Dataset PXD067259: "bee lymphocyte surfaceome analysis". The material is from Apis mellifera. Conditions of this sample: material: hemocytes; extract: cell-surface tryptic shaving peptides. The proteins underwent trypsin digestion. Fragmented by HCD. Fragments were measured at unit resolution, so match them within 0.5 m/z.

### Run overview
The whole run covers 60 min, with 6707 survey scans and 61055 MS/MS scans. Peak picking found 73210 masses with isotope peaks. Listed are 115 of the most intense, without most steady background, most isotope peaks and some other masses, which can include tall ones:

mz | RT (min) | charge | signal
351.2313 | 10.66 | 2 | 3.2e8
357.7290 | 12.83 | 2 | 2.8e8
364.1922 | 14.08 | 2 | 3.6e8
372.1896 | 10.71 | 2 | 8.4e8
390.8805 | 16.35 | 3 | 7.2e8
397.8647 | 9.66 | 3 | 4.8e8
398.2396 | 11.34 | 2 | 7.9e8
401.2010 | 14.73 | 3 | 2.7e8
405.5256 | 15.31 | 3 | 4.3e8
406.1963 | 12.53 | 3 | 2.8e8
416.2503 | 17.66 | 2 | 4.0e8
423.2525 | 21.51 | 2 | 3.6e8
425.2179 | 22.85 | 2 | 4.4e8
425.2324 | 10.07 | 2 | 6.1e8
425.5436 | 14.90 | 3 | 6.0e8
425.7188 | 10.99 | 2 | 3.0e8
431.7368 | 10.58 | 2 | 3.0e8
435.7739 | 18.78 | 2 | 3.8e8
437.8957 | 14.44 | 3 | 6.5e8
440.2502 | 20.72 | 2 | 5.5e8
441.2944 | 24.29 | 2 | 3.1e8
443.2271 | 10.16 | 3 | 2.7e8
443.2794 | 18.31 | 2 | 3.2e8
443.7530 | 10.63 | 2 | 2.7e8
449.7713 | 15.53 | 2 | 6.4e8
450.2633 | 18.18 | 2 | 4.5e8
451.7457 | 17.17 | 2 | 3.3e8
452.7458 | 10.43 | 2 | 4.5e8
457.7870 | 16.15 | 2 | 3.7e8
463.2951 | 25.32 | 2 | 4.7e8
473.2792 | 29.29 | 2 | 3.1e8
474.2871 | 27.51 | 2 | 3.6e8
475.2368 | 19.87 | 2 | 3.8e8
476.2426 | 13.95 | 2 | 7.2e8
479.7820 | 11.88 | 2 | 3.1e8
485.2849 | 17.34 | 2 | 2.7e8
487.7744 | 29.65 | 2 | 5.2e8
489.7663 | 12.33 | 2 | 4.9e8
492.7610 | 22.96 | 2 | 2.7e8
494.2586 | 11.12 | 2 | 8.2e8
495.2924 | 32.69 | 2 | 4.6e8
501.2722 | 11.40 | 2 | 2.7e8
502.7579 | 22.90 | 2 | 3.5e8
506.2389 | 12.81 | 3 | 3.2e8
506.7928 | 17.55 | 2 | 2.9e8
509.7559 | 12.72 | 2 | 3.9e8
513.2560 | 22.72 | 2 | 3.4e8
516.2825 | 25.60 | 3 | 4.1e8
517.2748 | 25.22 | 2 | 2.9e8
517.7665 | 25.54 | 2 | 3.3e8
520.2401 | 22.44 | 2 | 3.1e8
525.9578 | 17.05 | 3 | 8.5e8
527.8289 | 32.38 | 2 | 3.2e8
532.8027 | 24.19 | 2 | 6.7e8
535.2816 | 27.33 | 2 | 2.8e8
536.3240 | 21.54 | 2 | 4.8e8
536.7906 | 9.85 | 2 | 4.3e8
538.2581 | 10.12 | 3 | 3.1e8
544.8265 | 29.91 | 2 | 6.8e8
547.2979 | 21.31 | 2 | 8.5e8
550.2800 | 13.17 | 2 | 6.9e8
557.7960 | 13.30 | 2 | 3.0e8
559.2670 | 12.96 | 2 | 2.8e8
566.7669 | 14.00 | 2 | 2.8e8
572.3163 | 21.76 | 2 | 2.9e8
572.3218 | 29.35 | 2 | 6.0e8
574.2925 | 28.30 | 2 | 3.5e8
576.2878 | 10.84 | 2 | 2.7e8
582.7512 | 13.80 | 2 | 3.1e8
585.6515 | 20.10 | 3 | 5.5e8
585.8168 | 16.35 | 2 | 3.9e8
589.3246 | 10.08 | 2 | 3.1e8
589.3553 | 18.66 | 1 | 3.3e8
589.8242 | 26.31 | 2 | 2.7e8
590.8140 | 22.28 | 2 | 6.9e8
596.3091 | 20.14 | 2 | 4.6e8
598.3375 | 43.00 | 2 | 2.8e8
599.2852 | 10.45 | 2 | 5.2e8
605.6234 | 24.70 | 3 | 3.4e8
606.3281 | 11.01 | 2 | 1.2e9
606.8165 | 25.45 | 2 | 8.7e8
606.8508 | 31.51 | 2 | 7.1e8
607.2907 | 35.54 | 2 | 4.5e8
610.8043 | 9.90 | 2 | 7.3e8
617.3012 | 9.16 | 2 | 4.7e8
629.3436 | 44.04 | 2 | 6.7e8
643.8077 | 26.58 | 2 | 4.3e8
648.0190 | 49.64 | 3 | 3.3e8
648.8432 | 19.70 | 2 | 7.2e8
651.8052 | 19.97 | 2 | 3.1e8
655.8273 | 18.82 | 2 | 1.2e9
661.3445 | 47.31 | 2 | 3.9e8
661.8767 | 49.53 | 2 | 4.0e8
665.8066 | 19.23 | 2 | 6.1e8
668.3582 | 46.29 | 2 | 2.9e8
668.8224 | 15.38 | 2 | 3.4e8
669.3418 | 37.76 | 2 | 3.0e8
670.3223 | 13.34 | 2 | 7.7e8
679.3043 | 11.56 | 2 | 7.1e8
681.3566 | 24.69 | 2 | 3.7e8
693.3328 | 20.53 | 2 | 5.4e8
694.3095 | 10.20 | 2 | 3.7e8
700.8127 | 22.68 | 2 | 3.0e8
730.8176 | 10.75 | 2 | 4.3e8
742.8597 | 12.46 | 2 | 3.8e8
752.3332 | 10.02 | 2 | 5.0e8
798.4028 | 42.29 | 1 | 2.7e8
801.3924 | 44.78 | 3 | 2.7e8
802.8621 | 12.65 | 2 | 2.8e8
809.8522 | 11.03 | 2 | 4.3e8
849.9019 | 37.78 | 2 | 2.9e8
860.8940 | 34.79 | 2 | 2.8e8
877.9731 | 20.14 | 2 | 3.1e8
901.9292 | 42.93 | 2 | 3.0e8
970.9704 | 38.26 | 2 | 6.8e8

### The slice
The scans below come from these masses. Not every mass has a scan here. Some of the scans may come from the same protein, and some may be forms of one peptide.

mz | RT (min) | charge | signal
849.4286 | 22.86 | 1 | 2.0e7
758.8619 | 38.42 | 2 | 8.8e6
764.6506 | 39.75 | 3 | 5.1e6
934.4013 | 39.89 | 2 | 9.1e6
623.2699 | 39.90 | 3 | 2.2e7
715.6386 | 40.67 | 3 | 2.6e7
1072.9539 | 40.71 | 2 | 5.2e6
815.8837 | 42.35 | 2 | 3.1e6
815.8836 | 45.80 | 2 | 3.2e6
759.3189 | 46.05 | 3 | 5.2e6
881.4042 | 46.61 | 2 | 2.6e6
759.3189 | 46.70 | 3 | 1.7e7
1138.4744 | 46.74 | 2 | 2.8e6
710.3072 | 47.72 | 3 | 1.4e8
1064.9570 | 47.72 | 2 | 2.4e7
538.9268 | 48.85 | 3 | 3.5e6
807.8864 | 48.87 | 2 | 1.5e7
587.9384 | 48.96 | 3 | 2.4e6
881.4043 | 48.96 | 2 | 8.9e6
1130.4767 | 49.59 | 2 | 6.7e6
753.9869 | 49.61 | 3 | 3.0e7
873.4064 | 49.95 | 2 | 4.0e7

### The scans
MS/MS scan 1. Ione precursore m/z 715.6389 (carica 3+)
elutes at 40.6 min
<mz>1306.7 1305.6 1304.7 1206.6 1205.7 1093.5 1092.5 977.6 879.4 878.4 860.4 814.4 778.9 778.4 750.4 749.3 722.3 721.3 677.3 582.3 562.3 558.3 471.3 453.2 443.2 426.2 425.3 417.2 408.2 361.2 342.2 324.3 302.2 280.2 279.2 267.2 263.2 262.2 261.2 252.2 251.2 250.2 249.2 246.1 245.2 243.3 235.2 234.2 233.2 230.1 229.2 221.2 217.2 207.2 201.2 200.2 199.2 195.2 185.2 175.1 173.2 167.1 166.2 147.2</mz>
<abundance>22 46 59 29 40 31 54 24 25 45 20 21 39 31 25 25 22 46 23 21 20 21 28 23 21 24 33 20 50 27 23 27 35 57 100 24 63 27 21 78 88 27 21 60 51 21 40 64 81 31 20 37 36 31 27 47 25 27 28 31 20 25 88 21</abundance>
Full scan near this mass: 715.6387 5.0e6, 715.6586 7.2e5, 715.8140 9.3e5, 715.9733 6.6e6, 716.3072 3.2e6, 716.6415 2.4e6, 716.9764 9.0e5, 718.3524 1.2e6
Best match: YDEFGHEVDLVHNYM(+15.99)NF (99%)
Protein: Hexamerin 70b (Hex70b, Q6J4Q1)
Peaks accounted for: y1 166.2; a2 251.2; b2-H2O 261.2; y2-H2O or b2-NH3 262.2; b2 279.2; y2 280.2; b3 408.2; b12²⁺ 721.3; b6 749.3; b13²⁺ 778.4; b7 878.4; b7 isotope 879.4; b8 977.6; b9 1092.5; b9 isotope 1093.5; b10 1205.7; b10 isotope 1206.6; b11 1304.7; b11 isotope 1305.6

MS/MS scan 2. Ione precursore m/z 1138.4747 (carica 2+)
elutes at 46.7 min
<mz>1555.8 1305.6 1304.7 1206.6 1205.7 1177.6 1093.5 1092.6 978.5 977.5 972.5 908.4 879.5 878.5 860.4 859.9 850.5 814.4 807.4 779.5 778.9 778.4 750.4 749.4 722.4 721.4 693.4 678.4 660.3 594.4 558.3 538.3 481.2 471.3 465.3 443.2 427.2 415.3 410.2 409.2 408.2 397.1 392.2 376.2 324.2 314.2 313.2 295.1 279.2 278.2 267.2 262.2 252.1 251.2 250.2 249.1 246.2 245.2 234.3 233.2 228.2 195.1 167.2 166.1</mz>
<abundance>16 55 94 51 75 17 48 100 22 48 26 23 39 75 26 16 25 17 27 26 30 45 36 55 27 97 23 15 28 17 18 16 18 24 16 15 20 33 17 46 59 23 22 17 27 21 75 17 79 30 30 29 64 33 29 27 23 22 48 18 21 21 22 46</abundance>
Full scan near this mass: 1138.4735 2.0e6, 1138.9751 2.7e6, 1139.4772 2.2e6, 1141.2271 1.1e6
Against scan 1, this peptide measures about 131.04 Da heavier. The peaks in common include scan 1's b3, b6, b7, b8, b9, b10, b11 and b13²⁺.
Best match: YDEFGHEVDLVHNYMNFM(+15.99) (99%)
Protein: Hexamerin 70b (Hex70b, Q6J4Q1)
Peaks accounted for: y1 166.1; a2 251.2; b2-NH3 262.2; b2 279.2; y2-H2O 295.1; y2 313.2; b3 408.2; y3 427.2; y4 558.3; b5-H2O 594.4; y5 721.4; y5 isotope 722.4; b6 749.4; b13²⁺ 778.4; a7 850.5; b14²⁺ 859.9; b7-H2O 860.4; b7 878.5; b7 isotope 879.5; y7 972.5; b8 977.5; b8 isotope 978.5; b9 1092.6; b9 isotope 1093.5; a10 1177.6; b10 1205.7; b10 isotope 1206.6; b11 1304.7; b11 isotope 1305.6; b13 1555.8

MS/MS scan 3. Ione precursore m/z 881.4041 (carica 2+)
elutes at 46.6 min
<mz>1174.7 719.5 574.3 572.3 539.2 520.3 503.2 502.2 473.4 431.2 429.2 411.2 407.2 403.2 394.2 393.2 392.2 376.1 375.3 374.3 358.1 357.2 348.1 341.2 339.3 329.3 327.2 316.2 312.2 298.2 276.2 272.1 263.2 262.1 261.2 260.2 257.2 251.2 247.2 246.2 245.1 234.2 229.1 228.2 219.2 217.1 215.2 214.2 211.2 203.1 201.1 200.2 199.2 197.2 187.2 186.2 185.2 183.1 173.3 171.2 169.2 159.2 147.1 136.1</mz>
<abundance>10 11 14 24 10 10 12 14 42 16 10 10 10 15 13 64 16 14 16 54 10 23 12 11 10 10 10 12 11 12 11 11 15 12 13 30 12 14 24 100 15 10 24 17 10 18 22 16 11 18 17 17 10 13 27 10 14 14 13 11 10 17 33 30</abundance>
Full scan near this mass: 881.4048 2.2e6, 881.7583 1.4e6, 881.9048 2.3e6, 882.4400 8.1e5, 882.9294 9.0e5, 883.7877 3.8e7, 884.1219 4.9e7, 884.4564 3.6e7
Best match: MNFMQM(+15.99)DEFVVNLK (95%)
Protein: Hexamerin 70b (Hex70b, Q6J4Q1)
Peaks accounted for: y1 147.1; b2-H2O 228.2; b2-NH3 229.1; b2 246.2; y2 260.2; y3-NH3 357.2; y3 374.3; b3 393.2; b3 isotope 394.2; y4 473.4; y5 572.3; y6 719.5

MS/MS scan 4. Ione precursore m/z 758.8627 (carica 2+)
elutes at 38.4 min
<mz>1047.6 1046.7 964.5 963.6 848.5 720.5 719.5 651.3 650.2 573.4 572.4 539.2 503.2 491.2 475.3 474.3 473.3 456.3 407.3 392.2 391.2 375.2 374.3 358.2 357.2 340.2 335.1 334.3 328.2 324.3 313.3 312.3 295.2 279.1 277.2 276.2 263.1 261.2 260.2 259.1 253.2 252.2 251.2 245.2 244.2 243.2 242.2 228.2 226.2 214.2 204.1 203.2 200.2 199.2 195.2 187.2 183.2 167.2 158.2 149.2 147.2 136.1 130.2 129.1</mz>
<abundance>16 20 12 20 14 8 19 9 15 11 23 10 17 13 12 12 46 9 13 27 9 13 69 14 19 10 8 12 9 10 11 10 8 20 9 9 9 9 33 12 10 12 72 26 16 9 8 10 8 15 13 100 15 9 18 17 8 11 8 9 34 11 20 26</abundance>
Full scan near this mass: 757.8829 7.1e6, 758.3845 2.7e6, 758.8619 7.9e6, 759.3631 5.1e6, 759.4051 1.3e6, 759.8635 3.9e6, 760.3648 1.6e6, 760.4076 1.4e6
Compared with scan 3, this peptide measures about 245.08 Da lighter. The peaks in common include scan 3's y1, y2, y3, y4, y5 and y6.
Best match: FMQM(+15.99)DEFVVNLK (99%)
Protein: Hexamerin 70b (Hex70b, Q6J4Q1)
Peaks accounted for: y1-H2O 129.1; y1 147.2; y2-H2O 242.2; y2-NH3 243.2; a2 251.2; y2 260.2; b2 279.1; y3-NH3 357.2; y3 374.3; y3 isotope 375.2; b3 407.3; y4-NH3 456.3; y4 473.3; y4 isotope 474.3; y5 572.4; y5 isotope 573.4; y6 719.5; y6 isotope 720.5; y7 848.5; y8 963.6; y8 isotope 964.5

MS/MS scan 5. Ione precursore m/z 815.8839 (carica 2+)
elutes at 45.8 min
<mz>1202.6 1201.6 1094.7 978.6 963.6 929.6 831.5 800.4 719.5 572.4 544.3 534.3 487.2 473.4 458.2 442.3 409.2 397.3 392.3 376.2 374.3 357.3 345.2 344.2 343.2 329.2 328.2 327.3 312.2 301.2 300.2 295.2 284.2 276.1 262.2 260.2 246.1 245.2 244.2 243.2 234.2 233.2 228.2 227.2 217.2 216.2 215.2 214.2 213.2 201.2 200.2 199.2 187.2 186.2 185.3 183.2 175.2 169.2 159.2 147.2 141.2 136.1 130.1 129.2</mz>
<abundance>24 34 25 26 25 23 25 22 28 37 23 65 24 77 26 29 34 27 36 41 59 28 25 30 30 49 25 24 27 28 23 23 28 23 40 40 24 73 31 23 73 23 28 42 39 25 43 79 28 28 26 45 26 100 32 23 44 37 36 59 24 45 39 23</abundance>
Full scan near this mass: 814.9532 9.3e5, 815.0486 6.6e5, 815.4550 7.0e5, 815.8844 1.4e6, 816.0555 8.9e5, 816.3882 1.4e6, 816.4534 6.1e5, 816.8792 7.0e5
Against scan 4, the neutral mass is about 114.04 Da heavier. Shared peaks include that scan's y1, y2, y3, y4, y5, y6 and y8.
Best match: NFMQM(+15.99)DEFVVNLK (50%); alternatively NFM(+15.99)QMDEFVVNLK (45%)
Protein: Hexamerin 70b (Hex70b, Q6J4Q1)
Peaks accounted for, taking the likeliest candidate: y1-H2O 129.2; y1 147.2; a2 234.2; y2-NH3 243.2; b2-H2O 244.2; b2-NH3 245.2; y2 260.2; b2 262.2; y3-NH3 357.3; y3 374.3; b3-NH3 376.2; y4 473.4; y5 572.4; y6 719.5; y7-NH3 831.5; y8 963.6

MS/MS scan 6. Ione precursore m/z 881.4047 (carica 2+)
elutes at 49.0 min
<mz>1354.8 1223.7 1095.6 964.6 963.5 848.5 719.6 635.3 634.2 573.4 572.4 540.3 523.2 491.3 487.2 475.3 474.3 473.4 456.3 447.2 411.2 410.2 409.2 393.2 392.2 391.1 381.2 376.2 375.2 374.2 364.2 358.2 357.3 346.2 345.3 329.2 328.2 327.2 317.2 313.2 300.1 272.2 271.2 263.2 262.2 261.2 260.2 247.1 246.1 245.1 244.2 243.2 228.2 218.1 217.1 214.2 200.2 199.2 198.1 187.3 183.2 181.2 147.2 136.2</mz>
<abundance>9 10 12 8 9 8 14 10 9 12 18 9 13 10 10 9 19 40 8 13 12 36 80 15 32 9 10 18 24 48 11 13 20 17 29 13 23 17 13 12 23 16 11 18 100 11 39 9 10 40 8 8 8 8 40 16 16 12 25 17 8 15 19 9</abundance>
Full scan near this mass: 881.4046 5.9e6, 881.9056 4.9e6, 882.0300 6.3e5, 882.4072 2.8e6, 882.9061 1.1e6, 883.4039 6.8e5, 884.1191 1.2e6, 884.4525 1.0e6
The same precursor as scan 3, but 2 min later. A modification may sit on another residue here, which would move the fragments between the two sites. Recurring here: scan 3's y1, y2, y3, y4, y5 and y6.
Best match: M(+15.99)NFMQMDEFVVNLK (98%)
Protein: Hexamerin 70b (Hex70b, Q6J4Q1)
Peaks accounted for: y1 147.2; y2-NH3 243.2; b2-NH3 245.1; y2 260.2; b2 262.2; y3-NH3 357.3; y3 374.2; a3 381.2; b3-H2O 391.1; b3-NH3 392.2; b3 409.2; y4-NH3 456.3; y4 473.4; b4-NH3 523.2; b4 540.3; y5 572.4; y6 719.6; y7 848.5; y8 963.5

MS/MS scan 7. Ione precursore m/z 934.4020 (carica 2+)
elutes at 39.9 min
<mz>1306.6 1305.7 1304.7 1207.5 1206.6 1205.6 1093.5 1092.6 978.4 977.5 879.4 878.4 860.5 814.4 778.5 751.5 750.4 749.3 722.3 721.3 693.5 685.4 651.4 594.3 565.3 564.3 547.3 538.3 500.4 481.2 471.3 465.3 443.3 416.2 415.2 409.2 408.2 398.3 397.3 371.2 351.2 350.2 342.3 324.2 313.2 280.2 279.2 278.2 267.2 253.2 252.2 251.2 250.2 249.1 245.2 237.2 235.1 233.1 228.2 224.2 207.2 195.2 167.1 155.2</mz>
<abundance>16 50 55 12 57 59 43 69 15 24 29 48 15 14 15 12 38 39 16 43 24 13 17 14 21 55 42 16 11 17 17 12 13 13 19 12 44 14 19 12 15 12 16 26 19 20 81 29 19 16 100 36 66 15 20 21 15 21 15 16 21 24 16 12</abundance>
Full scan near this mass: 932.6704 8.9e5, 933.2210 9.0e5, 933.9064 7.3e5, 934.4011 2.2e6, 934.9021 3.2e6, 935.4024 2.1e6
Relative to scan 1, the neutral mass is about 277.11 Da lighter. Shared peaks include scan 1's b3, b6, b7, b8, b9, b10, b11 and b13²⁺.
Best match: YDEFGHEVDLVHNYM (99%)
Protein: Hexamerin 70b (Hex70b, Q6J4Q1)
Peaks accounted for: b2 279.2; y2 313.2; b3 408.2; y4 564.3; y4 isotope 565.3; b5-H2O 594.3; a6 or b12²⁺ 721.3; b6 749.3; b13²⁺ 778.5; b7 878.4; b7 isotope 879.4; b8 977.5; b8 isotope 978.4; b9 1092.6; b9 isotope 1093.5; b10 1205.6; b10 isotope 1206.6; b11 1304.7; b11 isotope 1305.7

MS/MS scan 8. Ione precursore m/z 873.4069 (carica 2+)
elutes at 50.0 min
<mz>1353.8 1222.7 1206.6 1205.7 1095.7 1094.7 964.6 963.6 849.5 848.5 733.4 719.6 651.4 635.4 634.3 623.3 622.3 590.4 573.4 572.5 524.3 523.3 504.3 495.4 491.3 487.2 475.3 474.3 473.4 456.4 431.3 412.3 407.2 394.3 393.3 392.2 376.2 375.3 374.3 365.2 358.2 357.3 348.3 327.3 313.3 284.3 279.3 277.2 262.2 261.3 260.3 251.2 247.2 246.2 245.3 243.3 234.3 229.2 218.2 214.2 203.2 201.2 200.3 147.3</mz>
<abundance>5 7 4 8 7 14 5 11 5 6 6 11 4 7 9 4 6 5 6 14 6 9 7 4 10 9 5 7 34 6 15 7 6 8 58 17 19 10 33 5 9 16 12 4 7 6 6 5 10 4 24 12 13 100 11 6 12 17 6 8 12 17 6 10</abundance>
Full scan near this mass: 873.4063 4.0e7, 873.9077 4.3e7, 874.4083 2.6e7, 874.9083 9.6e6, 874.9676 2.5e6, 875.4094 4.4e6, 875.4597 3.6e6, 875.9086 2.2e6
Compared with scan 3, this peptide measures about 15.99 Da lighter. The peaks in common include that scan's b2, b3, y1, y2, y3, y4, y5 and y6.
Best match: MNFMQMDEFVVNLK (99%)
Protein: Hexamerin 70b (Hex70b, Q6J4Q1)
Peaks accounted for: y1 147.3; a2 218.2; b2-NH3 229.2; y2-NH3 243.3; b2 246.2; y2 260.3; y3-NH3 357.3; a3 365.2; y3 374.3; b3-NH3 376.2; b3 393.3; b3 isotope 394.3; y4-NH3 456.4; y4 473.4; y4 isotope 474.3; b4 524.3; y5 572.5; y5 isotope 573.4; b5-H2O 634.3; y6 719.6; y7 848.5; y8 963.6; y8 isotope 964.6; y9 1094.7; y9 isotope 1095.7; y10-NH3 1205.7; y10-NH3 isotope 1206.6; y10 1222.7; y11 1353.8

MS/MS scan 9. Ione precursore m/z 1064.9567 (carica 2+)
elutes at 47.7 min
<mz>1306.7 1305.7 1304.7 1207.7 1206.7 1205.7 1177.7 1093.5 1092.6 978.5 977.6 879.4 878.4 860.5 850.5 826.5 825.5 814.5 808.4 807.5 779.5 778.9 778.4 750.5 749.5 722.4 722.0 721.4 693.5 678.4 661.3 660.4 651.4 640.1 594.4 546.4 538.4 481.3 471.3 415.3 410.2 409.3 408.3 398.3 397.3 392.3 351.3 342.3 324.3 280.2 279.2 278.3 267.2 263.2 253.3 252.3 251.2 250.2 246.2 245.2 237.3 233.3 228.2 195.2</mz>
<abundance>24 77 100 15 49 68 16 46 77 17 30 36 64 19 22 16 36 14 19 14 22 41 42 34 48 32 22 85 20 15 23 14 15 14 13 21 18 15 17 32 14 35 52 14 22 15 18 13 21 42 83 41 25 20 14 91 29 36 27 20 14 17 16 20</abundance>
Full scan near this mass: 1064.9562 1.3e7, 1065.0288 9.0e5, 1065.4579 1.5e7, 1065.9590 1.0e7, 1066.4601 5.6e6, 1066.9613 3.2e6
Relative to scan 1, this peptide measures about 16.00 Da lighter. Recurring here: that scan's b3, b6, b7, b8, b9, b10, b11 and b13²⁺.
Best match: YDEFGHEVDLVHNYMNF (99%)
Protein: Hexamerin 70b (Hex70b, Q6J4Q1)
Peaks accounted for: y2-NH3 263.2; b2 279.2; b3 408.3; b5-H2O 594.4; a6 or b12²⁺ 721.4; b6 749.5; b13²⁺ 778.4; y6-H2O 807.5; y6-NH3 808.4; y6 825.5; y6 isotope 826.5; a7 850.5; b7-H2O 860.5; b7 878.4; b7 isotope 879.4; b8 977.6; b8 isotope 978.5; b9 1092.6; b9 isotope 1093.5; a10 1177.7; b10 1205.7; b10 isotope 1206.7; b11 1304.7; b11 isotope 1305.7

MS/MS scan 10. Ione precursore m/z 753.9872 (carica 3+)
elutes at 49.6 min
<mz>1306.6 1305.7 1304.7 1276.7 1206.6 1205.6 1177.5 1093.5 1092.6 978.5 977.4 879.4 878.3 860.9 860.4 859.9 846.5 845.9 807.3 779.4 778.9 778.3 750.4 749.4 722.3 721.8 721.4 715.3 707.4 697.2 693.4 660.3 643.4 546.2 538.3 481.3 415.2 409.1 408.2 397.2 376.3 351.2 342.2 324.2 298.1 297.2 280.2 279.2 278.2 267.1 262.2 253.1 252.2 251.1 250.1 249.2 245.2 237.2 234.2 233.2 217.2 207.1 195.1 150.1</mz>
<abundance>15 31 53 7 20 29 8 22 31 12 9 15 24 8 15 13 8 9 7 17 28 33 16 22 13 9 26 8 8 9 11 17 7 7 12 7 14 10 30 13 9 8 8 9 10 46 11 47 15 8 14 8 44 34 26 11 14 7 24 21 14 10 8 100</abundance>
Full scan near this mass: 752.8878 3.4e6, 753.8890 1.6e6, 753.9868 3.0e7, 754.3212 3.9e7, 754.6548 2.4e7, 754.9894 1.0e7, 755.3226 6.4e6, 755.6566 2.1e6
Compared with scan 2, the neutral mass is about 16.00 Da lighter. Recurring here: scan 2's b6, b7, b8, b9, b10, b11, b13²⁺ and b14²⁺. Moved by the same mass: scan 2's y1 to 150.1, y2 to 297.2.
Best match: YDEFGHEVDLVHNYMNFM (99%)
Protein: Hexamerin 70b (Hex70b, Q6J4Q1)
Peaks accounted for: y1 150.1; a2 251.1; b4²⁺ 278.2; b2 279.2; y2 297.2; b3 408.2; b3 isotope 409.1; b12³⁺ 481.3; b12²⁺ or a6 721.4; b6 749.4; b13²⁺ 778.3; b14²⁺ 859.9; b7 878.3; b7 isotope 879.4; b8 977.4; b9 1092.6; b9 isotope 1093.5; a10 1177.5; b10 1205.6; b10 isotope 1206.6; b11 1304.7; b11 isotope 1305.7

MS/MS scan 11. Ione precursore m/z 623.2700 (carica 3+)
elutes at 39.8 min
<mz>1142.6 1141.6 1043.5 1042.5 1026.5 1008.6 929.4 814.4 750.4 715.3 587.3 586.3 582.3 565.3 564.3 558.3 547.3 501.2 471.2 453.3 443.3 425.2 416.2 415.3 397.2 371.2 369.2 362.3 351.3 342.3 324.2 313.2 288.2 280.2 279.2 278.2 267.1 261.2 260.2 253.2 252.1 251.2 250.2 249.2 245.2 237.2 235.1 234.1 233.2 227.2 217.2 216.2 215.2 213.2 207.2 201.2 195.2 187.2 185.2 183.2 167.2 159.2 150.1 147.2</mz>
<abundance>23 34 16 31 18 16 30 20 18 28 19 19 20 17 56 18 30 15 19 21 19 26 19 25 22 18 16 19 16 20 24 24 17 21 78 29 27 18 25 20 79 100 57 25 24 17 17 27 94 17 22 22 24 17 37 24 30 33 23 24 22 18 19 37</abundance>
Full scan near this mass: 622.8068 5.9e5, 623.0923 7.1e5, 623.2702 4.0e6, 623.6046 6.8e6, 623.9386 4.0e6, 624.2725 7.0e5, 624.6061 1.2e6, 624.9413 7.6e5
Same neutral mass as scan 7, in a different charge state and at about the same time. Recurring here: scan 7's b2, y2 and y4.
Best match: YDEFGHEVDLVHNYM (60%); alternatively something else (40%)
Protein: Hexamerin 70b (Hex70b, Q6J4Q1), if the peptide is right
Peaks accounted for: y1 150.1; a2 251.2; b2 279.2; y2 313.2; y4 564.3; y4 isotope 565.3

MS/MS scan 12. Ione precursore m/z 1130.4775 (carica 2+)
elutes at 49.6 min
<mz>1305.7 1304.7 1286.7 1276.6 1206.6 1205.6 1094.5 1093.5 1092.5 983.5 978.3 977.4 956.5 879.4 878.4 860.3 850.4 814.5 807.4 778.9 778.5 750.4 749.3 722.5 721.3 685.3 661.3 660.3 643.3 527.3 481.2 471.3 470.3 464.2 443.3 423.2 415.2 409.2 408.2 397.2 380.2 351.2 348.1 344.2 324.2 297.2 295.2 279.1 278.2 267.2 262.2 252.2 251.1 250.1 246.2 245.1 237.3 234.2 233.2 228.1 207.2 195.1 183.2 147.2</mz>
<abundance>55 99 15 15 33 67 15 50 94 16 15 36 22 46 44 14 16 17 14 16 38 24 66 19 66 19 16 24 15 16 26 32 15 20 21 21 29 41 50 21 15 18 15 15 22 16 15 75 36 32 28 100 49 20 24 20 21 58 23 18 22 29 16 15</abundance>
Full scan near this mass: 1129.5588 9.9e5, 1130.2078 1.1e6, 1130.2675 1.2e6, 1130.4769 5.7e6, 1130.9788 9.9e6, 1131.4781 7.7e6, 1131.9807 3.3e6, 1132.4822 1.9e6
The same neutral mass as scan 10, at another charge and at about the same time. Recurring here: that scan's b6, b7, b8, b9, b10, b11, b13²⁺ and y2.
Best match: YDEFGHEVDLVHNYMNFM (99%)
Protein: Hexamerin 70b (Hex70b, Q6J4Q1)
Peaks accounted for: a2 251.1; b2 279.1; y2 297.2; a3 380.2; b3 408.2; a4 527.3; a6 or b12²⁺ 721.3; b6 749.3; b6 isotope 750.4; b13²⁺ 778.5; a7 850.4; b7-H2O 860.3; b7 878.4; y7 956.5; b8 977.4; b8 isotope 978.3; b9 1092.5; b9 isotope 1093.5; b10 1205.6; b10 isotope 1206.6; a11 1276.6; b11 1304.7; b11 isotope 1305.7

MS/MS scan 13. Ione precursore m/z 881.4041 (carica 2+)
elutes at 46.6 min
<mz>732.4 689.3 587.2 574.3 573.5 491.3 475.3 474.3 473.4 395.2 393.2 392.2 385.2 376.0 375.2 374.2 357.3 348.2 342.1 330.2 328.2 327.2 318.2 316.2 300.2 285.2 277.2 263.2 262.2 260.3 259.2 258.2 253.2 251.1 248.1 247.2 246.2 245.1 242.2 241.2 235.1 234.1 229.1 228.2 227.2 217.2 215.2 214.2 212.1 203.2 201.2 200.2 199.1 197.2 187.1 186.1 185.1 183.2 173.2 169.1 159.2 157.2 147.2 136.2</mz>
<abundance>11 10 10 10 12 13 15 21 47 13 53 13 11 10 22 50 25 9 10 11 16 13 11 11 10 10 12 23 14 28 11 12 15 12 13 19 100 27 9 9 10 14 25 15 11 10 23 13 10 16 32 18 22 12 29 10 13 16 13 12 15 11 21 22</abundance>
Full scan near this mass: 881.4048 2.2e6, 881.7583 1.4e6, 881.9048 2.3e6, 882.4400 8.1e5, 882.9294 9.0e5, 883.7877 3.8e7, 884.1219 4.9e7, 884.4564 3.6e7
Same precursor as scan 3 and at about the same time. Recurring here: that scan's b2, b3, y1, y2, y3 and y4.
Best match: MNFMQM(+15.99)DEFVVNLK (85%); alternatively something else (15%)
Protein: Hexamerin 70b (Hex70b, Q6J4Q1)
Peaks accounted for: y1 147.2; b2-H2O 228.2; b2-NH3 229.1; y2-H2O 242.2; b2 246.2; y2 260.3; y3 374.2; b3 393.2; y4 473.4

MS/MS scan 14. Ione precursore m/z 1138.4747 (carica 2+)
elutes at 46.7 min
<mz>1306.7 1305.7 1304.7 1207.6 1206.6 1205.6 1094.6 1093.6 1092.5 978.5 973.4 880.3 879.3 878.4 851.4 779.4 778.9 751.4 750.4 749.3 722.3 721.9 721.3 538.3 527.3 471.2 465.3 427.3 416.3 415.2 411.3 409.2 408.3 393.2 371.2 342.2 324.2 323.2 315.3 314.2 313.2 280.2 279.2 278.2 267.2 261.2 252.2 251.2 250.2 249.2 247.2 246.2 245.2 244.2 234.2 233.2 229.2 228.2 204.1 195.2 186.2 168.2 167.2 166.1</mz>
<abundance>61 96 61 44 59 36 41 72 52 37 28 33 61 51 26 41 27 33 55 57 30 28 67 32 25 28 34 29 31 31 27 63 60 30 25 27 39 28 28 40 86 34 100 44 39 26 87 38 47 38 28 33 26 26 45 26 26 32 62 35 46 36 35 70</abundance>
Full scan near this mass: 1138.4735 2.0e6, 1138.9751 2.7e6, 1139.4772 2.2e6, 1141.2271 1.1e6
Best match: YDEFGHEVDLVHNYM(+15.99)NFM (50%); alternatively YDEFGHEVDLVHNYMNFM(+15.99) (50%)
Protein: Hexamerin 70b (Hex70b, Q6J4Q1)
Peaks accounted for, taking the likeliest candidate: b2-H2O 261.2; b2 279.2; y3-H2O 393.2; b3 408.3; y3 411.3; a4 527.3; y5 721.3; b6 749.3; b7 878.4; b9 1092.5; b10 1205.6; b11 1304.7

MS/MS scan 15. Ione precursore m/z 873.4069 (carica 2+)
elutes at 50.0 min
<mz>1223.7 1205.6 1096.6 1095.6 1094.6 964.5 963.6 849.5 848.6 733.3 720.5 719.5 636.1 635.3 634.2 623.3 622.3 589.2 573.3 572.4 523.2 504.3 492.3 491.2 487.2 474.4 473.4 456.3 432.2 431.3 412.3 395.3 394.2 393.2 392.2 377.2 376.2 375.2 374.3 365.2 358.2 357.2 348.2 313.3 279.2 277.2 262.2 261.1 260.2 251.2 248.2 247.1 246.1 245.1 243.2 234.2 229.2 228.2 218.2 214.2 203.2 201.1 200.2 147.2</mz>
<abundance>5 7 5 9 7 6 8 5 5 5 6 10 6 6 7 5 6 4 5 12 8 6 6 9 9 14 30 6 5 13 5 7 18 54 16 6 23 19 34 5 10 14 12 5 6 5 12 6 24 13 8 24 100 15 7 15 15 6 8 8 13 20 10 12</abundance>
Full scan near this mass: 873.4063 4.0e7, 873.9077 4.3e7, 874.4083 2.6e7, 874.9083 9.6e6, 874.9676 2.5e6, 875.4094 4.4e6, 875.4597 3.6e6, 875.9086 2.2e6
Same precursor as scan 8 and at about the same time. The peaks in common include that scan's y2, y3, y4, y5, y6, y7, y8 and y9.
Best match: MNFMQMDEFVVNLK (99%)
Protein: Hexamerin 70b (Hex70b, Q6J4Q1)
Peaks accounted for: y1 147.2; a2 218.2; b2-H2O 228.2; b2-NH3 229.2; y2-NH3 243.2; b2 246.1; y2 260.2; y3-NH3 357.2; a3 365.2; y3 374.3; b3-NH3 376.2; b3-NH3 isotope 377.2; b3 393.2; b3 isotope 394.2; y4-NH3 456.3; y4 473.4; y5 572.4; y5 isotope 573.3; b5-H2O 634.2; y6 719.5; y6 isotope 720.5; y7 848.6; y8 963.6; y9 1094.6; y10-NH3 1205.6

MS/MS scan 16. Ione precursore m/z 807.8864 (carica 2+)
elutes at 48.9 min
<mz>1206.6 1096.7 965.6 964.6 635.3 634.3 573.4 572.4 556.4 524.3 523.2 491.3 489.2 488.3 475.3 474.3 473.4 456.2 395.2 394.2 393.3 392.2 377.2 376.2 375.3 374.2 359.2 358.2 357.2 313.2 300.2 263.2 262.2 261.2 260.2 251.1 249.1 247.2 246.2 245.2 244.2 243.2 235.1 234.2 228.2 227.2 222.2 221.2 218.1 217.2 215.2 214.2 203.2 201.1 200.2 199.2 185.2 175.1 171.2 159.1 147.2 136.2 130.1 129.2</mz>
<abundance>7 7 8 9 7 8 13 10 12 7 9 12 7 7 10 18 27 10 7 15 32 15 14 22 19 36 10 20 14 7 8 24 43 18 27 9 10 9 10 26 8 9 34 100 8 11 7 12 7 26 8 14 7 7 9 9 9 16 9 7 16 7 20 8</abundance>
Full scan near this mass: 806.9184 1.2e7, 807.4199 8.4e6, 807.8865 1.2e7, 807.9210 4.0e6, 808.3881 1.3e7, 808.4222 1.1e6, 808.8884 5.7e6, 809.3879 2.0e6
Relative to scan 8, the neutral mass is about 131.04 Da lighter. Shared peaks include that scan's y1, y2, y3, y4 and y5. Moved by the same mass: that scan's b3 to 262.2 (b2 here), b4 to 393.3 (b3 here).
Best match: NFMQMDEFVVNLK (99%)
Protein: Hexamerin 70b (Hex70b, Q6J4Q1)
Peaks accounted for: y1-H2O 129.2; y1-NH3 130.1; y1 147.2; a2 234.2; y2-NH3 243.2; b2-NH3 245.2; y2 260.2; b2 262.2; y3-NH3 357.2; y3 374.2; b3-NH3 376.2; b3 393.3; y4 473.4; y5 572.4; b5-H2O 634.3

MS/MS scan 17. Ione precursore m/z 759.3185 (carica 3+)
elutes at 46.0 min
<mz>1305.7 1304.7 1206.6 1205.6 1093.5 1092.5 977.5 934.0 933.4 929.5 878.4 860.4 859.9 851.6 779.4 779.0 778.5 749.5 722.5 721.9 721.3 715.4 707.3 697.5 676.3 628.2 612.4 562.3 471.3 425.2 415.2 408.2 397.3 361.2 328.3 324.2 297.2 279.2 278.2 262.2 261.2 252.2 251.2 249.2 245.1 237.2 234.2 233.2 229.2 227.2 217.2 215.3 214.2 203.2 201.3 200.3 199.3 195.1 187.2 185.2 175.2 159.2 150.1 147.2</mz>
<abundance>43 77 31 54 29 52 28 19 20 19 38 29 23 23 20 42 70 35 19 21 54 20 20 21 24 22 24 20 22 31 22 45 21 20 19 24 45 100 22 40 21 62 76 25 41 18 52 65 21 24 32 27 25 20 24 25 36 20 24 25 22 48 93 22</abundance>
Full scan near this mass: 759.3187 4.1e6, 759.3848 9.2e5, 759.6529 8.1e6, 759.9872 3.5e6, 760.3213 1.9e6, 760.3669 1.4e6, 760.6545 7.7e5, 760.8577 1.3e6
The same neutral mass as scan 2, in a different charge state. A modification may sit on another residue here, which would move the fragments between the two sites. Shared peaks include that scan's b7, b8, b9, b10, b11, b13²⁺, b14²⁺ and y5.
Best match: YDEFGHEVDLVHNYM(+15.99)NFM (99%)
Protein: Hexamerin 70b (Hex70b, Q6J4Q1)
Peaks accounted for: y1 150.1; a2 251.2; b2-H2O 261.2; b4²⁺ 278.2; b2 279.2; y2 297.2; b3 408.2; b5 612.4; y5 721.3; b6 749.5; b13²⁺ 778.5; b14²⁺ 859.9; b7 878.4; b15²⁺ 933.4; b8 977.5; b9 1092.5; b9 isotope 1093.5; b10 1205.6; b10 isotope 1206.6; b11 1304.7; b11 isotope 1305.7

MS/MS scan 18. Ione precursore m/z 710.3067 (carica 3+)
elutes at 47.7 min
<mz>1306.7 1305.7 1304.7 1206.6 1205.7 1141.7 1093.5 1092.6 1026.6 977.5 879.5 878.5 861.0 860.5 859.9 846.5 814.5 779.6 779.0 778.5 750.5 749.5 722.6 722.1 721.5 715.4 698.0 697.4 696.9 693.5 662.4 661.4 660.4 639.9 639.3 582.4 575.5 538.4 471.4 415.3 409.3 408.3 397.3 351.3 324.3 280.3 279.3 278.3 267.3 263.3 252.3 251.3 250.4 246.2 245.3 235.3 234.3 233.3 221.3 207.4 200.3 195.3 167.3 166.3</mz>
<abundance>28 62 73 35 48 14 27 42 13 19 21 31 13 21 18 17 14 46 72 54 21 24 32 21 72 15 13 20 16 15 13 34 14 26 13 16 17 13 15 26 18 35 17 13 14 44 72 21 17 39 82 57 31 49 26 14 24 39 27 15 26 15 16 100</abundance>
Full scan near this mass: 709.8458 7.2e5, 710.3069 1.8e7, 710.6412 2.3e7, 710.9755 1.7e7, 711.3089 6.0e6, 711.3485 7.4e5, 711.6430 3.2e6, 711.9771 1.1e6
Same neutral mass as scan 9, at another charge and at about the same time. Shared peaks include that scan's b3, b6, b7, b8, b9, b10, b11 and b13²⁺.
Best match: YDEFGHEVDLVHNYMNF (99%)
Protein: Hexamerin 70b (Hex70b, Q6J4Q1)
Peaks accounted for: y1 166.3; a2 251.3; y2-NH3 263.3; b2 279.3; y2 280.3; b3 408.3; b12²⁺ 721.5; b6 749.5; b13²⁺ 778.5; b14²⁺ 859.9; b7 878.5; b7 isotope 879.5; b8 977.5; b9 1092.6; b9 isotope 1093.5; b10 1205.7; b10 isotope 1206.6; b11 1304.7; b11 isotope 1305.7

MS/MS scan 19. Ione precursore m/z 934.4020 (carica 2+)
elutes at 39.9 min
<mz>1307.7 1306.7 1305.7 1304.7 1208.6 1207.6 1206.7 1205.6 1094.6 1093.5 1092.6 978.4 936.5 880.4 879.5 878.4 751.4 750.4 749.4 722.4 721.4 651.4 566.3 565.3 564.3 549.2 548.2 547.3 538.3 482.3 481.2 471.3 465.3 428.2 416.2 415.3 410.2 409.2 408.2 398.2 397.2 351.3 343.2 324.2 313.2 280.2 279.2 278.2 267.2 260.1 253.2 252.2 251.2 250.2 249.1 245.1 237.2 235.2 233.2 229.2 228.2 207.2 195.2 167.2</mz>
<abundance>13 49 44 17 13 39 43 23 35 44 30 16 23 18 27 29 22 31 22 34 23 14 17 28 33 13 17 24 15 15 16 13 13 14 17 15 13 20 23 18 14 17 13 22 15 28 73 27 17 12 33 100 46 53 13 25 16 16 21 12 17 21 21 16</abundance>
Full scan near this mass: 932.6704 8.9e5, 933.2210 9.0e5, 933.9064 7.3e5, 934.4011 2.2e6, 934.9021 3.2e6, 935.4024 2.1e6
Same precursor as scan 7 and at about the same time. Recurring here: that scan's b3, b6, b7, b9, b10, b11, y2 and y4.
Best match: YDEFGHEVDLVHNYM (99%)
Protein: Hexamerin 70b (Hex70b, Q6J4Q1)
Peaks accounted for: b2 279.2; y2 313.2; b3 408.2; y4-NH3 547.3; y4 564.3; a6 721.4; b6 749.4; b7 878.4; b9 1092.6; b10 1205.6; b11 1304.7

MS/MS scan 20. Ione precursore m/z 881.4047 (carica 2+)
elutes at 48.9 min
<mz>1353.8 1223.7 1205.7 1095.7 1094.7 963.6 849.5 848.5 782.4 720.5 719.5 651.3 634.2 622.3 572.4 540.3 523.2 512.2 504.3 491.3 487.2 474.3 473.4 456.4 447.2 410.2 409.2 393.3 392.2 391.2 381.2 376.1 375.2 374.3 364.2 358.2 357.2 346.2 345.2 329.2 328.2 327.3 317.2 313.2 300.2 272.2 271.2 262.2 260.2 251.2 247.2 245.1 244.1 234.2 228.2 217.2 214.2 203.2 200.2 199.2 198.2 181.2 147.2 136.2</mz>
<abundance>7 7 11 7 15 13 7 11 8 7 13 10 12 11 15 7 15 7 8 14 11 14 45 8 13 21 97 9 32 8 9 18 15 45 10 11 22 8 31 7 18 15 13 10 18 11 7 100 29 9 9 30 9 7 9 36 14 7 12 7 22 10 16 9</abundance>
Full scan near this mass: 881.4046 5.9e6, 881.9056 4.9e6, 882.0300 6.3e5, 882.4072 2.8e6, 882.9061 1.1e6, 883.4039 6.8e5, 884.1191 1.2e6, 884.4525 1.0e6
The same precursor as scan 6 and at about the same time. Shared peaks include scan 6's y1, y2, y3, y4, y5, y6, y7 and y8.
Best match: M(+15.99)NFMQMDEFVVNLK (99%)
Protein: Hexamerin 70b (Hex70b, Q6J4Q1)
Peaks accounted for: y1 147.2; a2 234.2; b2-H2O 244.1; b2-NH3 245.1; y2 260.2; b2 262.2; y3-NH3 357.2; y3 374.3; y3 isotope 375.2; a3 381.2; b3-H2O 391.2; b3-NH3 392.2; b3-NH3 isotope 393.3; b3 409.2; b3 isotope 410.2; y4-NH3 456.4; y4 473.4; y4 isotope 474.3; a4 512.2; b4-NH3 523.2; b4 540.3; y5 572.4; b5-NH3 651.3; y6 719.5; y6 isotope 720.5; b6-NH3 782.4; y7 848.5; y7 isotope 849.5; y8 963.6; y9 1094.7; y9 isotope 1095.7; y10-NH3 1205.7; y11 1353.8

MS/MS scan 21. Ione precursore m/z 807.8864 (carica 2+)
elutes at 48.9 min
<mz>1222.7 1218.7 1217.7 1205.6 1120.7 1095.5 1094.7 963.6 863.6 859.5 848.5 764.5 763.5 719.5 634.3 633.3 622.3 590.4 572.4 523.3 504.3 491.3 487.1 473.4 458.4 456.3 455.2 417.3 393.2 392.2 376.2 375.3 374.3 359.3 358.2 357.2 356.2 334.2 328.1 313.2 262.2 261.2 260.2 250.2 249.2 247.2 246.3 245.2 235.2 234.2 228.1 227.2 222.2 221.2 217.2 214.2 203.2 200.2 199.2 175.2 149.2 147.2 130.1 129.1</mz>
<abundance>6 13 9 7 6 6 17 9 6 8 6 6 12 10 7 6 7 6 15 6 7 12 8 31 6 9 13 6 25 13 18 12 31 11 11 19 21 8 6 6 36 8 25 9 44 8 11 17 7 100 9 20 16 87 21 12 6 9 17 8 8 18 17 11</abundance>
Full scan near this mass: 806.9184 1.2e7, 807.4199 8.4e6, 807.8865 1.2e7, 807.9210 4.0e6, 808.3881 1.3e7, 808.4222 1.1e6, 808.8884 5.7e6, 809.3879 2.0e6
Same precursor as scan 16 and at about the same time. Shared peaks include scan 16's b2, b3, y1, y2, y3, y4 and y5.
Best match: NFMQMDEFVVNLK (99%)
Protein: Hexamerin 70b (Hex70b, Q6J4Q1)
Peaks accounted for: y1-H2O 129.1; y1-NH3 130.1; y1 147.2; a2 234.2; b2-NH3 245.2; y2 260.2; b2 262.2; y3 374.3; b3-NH3 376.2; b3 393.2; y4 473.4; b4-NH3 504.3; y5 572.4; b5-H2O 634.3; y6 719.5; y7 848.5; y8 963.6; y9 1094.7; y9 isotope 1095.5; y10-NH3 1205.6; y10 1222.7

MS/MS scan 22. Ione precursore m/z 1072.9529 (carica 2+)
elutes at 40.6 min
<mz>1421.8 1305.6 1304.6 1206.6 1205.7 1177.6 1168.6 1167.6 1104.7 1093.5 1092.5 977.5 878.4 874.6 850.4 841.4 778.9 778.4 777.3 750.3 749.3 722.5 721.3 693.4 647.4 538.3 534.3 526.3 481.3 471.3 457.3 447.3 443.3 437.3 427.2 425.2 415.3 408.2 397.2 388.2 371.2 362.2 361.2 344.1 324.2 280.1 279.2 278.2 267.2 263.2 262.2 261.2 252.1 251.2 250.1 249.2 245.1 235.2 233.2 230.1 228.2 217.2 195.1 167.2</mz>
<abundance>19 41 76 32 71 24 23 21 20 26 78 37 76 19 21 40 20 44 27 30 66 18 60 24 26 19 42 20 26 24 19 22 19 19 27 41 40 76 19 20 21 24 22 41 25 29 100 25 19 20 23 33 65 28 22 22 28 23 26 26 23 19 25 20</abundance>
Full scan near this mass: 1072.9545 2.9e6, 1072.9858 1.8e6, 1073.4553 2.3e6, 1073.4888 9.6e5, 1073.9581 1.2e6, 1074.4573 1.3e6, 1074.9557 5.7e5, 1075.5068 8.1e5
Same neutral mass as scan 1, in a different charge state and at about the same time. Recurring here: scan 1's b3, b6, b7, b8, b9, b10, b11 and b13²⁺.
Best match: YDEFGHEVDLVHNYM(+15.99)NF (99%)
Protein: Hexamerin 70b (Hex70b, Q6J4Q1)
Peaks accounted for: a2 251.2; b2-H2O 261.2; b2 279.2; b3 408.2; y3 427.2; b12²⁺ or a6 721.3; b6 749.3; b6 isotope 750.3; b13²⁺ 778.4; y6 841.4; a7 850.4; b7 878.4; b8 977.5; b9 1092.5; b9 isotope 1093.5; y9 1168.6; a10 1177.6; b10 1205.7; b10 isotope 1206.6; b11 1304.6; b11 isotope 1305.6

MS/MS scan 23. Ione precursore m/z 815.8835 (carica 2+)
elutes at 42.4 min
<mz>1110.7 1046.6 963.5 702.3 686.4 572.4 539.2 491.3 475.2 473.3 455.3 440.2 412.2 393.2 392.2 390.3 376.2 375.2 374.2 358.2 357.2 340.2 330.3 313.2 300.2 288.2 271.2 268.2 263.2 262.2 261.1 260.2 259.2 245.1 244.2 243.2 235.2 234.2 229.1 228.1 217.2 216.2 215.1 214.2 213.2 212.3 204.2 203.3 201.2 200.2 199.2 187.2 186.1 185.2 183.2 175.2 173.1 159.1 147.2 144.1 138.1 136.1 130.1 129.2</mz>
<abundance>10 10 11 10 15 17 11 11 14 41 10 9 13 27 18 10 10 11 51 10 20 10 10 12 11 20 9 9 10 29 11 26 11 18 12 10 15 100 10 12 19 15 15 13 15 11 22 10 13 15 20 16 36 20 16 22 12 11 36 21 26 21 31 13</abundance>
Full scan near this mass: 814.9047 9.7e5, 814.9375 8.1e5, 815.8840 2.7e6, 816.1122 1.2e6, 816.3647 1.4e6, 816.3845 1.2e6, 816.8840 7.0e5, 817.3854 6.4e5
Compared with scan 16, this peptide measures about 15.99 Da heavier. Recurring here: scan 16's b2, b3, y1, y2, y3, y4 and y5.
Best match: NFMQM(+15.99)DEFVVNLK (99%)
Protein: Hexamerin 70b (Hex70b, Q6J4Q1)
Peaks accounted for: y1-H2O 129.2; y1-NH3 130.1; y1 147.2; a2 234.2; y2-NH3 243.2; b2-H2O 244.2; b2-NH3 245.1; y2 260.2; b2 262.2; y3-NH3 357.2; y3 374.2; b3 393.2; y4 473.3; y5 572.4; y8 963.5; y9 1110.7

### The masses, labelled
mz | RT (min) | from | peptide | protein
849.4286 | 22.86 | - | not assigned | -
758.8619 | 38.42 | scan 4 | FMQM(+15.99)DEFVVNLK | Hex70b
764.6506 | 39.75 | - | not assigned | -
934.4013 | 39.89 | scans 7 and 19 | YDEFGHEVDLVHNYM | Hex70b
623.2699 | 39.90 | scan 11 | YDEFGHEVDLVHNYM (uncertain) | Hex70b, if the peptide is right
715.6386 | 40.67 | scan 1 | YDEFGHEVDLVHNYM(+15.99)NF | Hex70b
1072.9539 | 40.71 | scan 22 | YDEFGHEVDLVHNYM(+15.99)NF | Hex70b
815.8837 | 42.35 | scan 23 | NFMQM(+15.99)DEFVVNLK | Hex70b
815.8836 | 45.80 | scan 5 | NFMQM(+15.99)DEFVVNLK (site uncertain) | Hex70b
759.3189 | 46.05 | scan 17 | YDEFGHEVDLVHNYM(+15.99)NFM | Hex70b
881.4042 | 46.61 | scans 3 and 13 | MNFMQM(+15.99)DEFVVNLK | Hex70b
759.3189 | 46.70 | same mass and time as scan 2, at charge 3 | YDEFGHEVDLVHNYMNFM(+15.99) | Hex70b
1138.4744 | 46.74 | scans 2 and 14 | YDEFGHEVDLVHNYMNFM(+15.99) | Hex70b
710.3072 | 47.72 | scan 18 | YDEFGHEVDLVHNYMNF | Hex70b
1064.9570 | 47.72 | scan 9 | YDEFGHEVDLVHNYMNF | Hex70b
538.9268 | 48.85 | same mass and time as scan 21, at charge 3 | NFMQMDEFVVNLK | Hex70b
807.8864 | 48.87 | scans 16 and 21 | NFMQMDEFVVNLK | Hex70b
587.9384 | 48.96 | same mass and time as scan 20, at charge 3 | M(+15.99)NFMQMDEFVVNLK | Hex70b
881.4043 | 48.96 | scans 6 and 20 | M(+15.99)NFMQMDEFVVNLK | Hex70b
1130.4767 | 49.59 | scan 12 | YDEFGHEVDLVHNYMNFM | Hex70b
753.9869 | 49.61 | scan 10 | YDEFGHEVDLVHNYMNFM | Hex70b
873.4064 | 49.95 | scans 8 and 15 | MNFMQMDEFVVNLK | Hex70b

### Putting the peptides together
- Scans 1, 2, 3, 4, 5, 6, 7, 8, 9, 10, 12, 13, 14, 15, 16, 17, 18, 19, 20, 21, 22 and 23: 6 peptides of Hexamerin 70b (Hex70b, Q6J4Q1). These scans cover residues 522-549 of its 683 residues. Scan 11 may belong here too.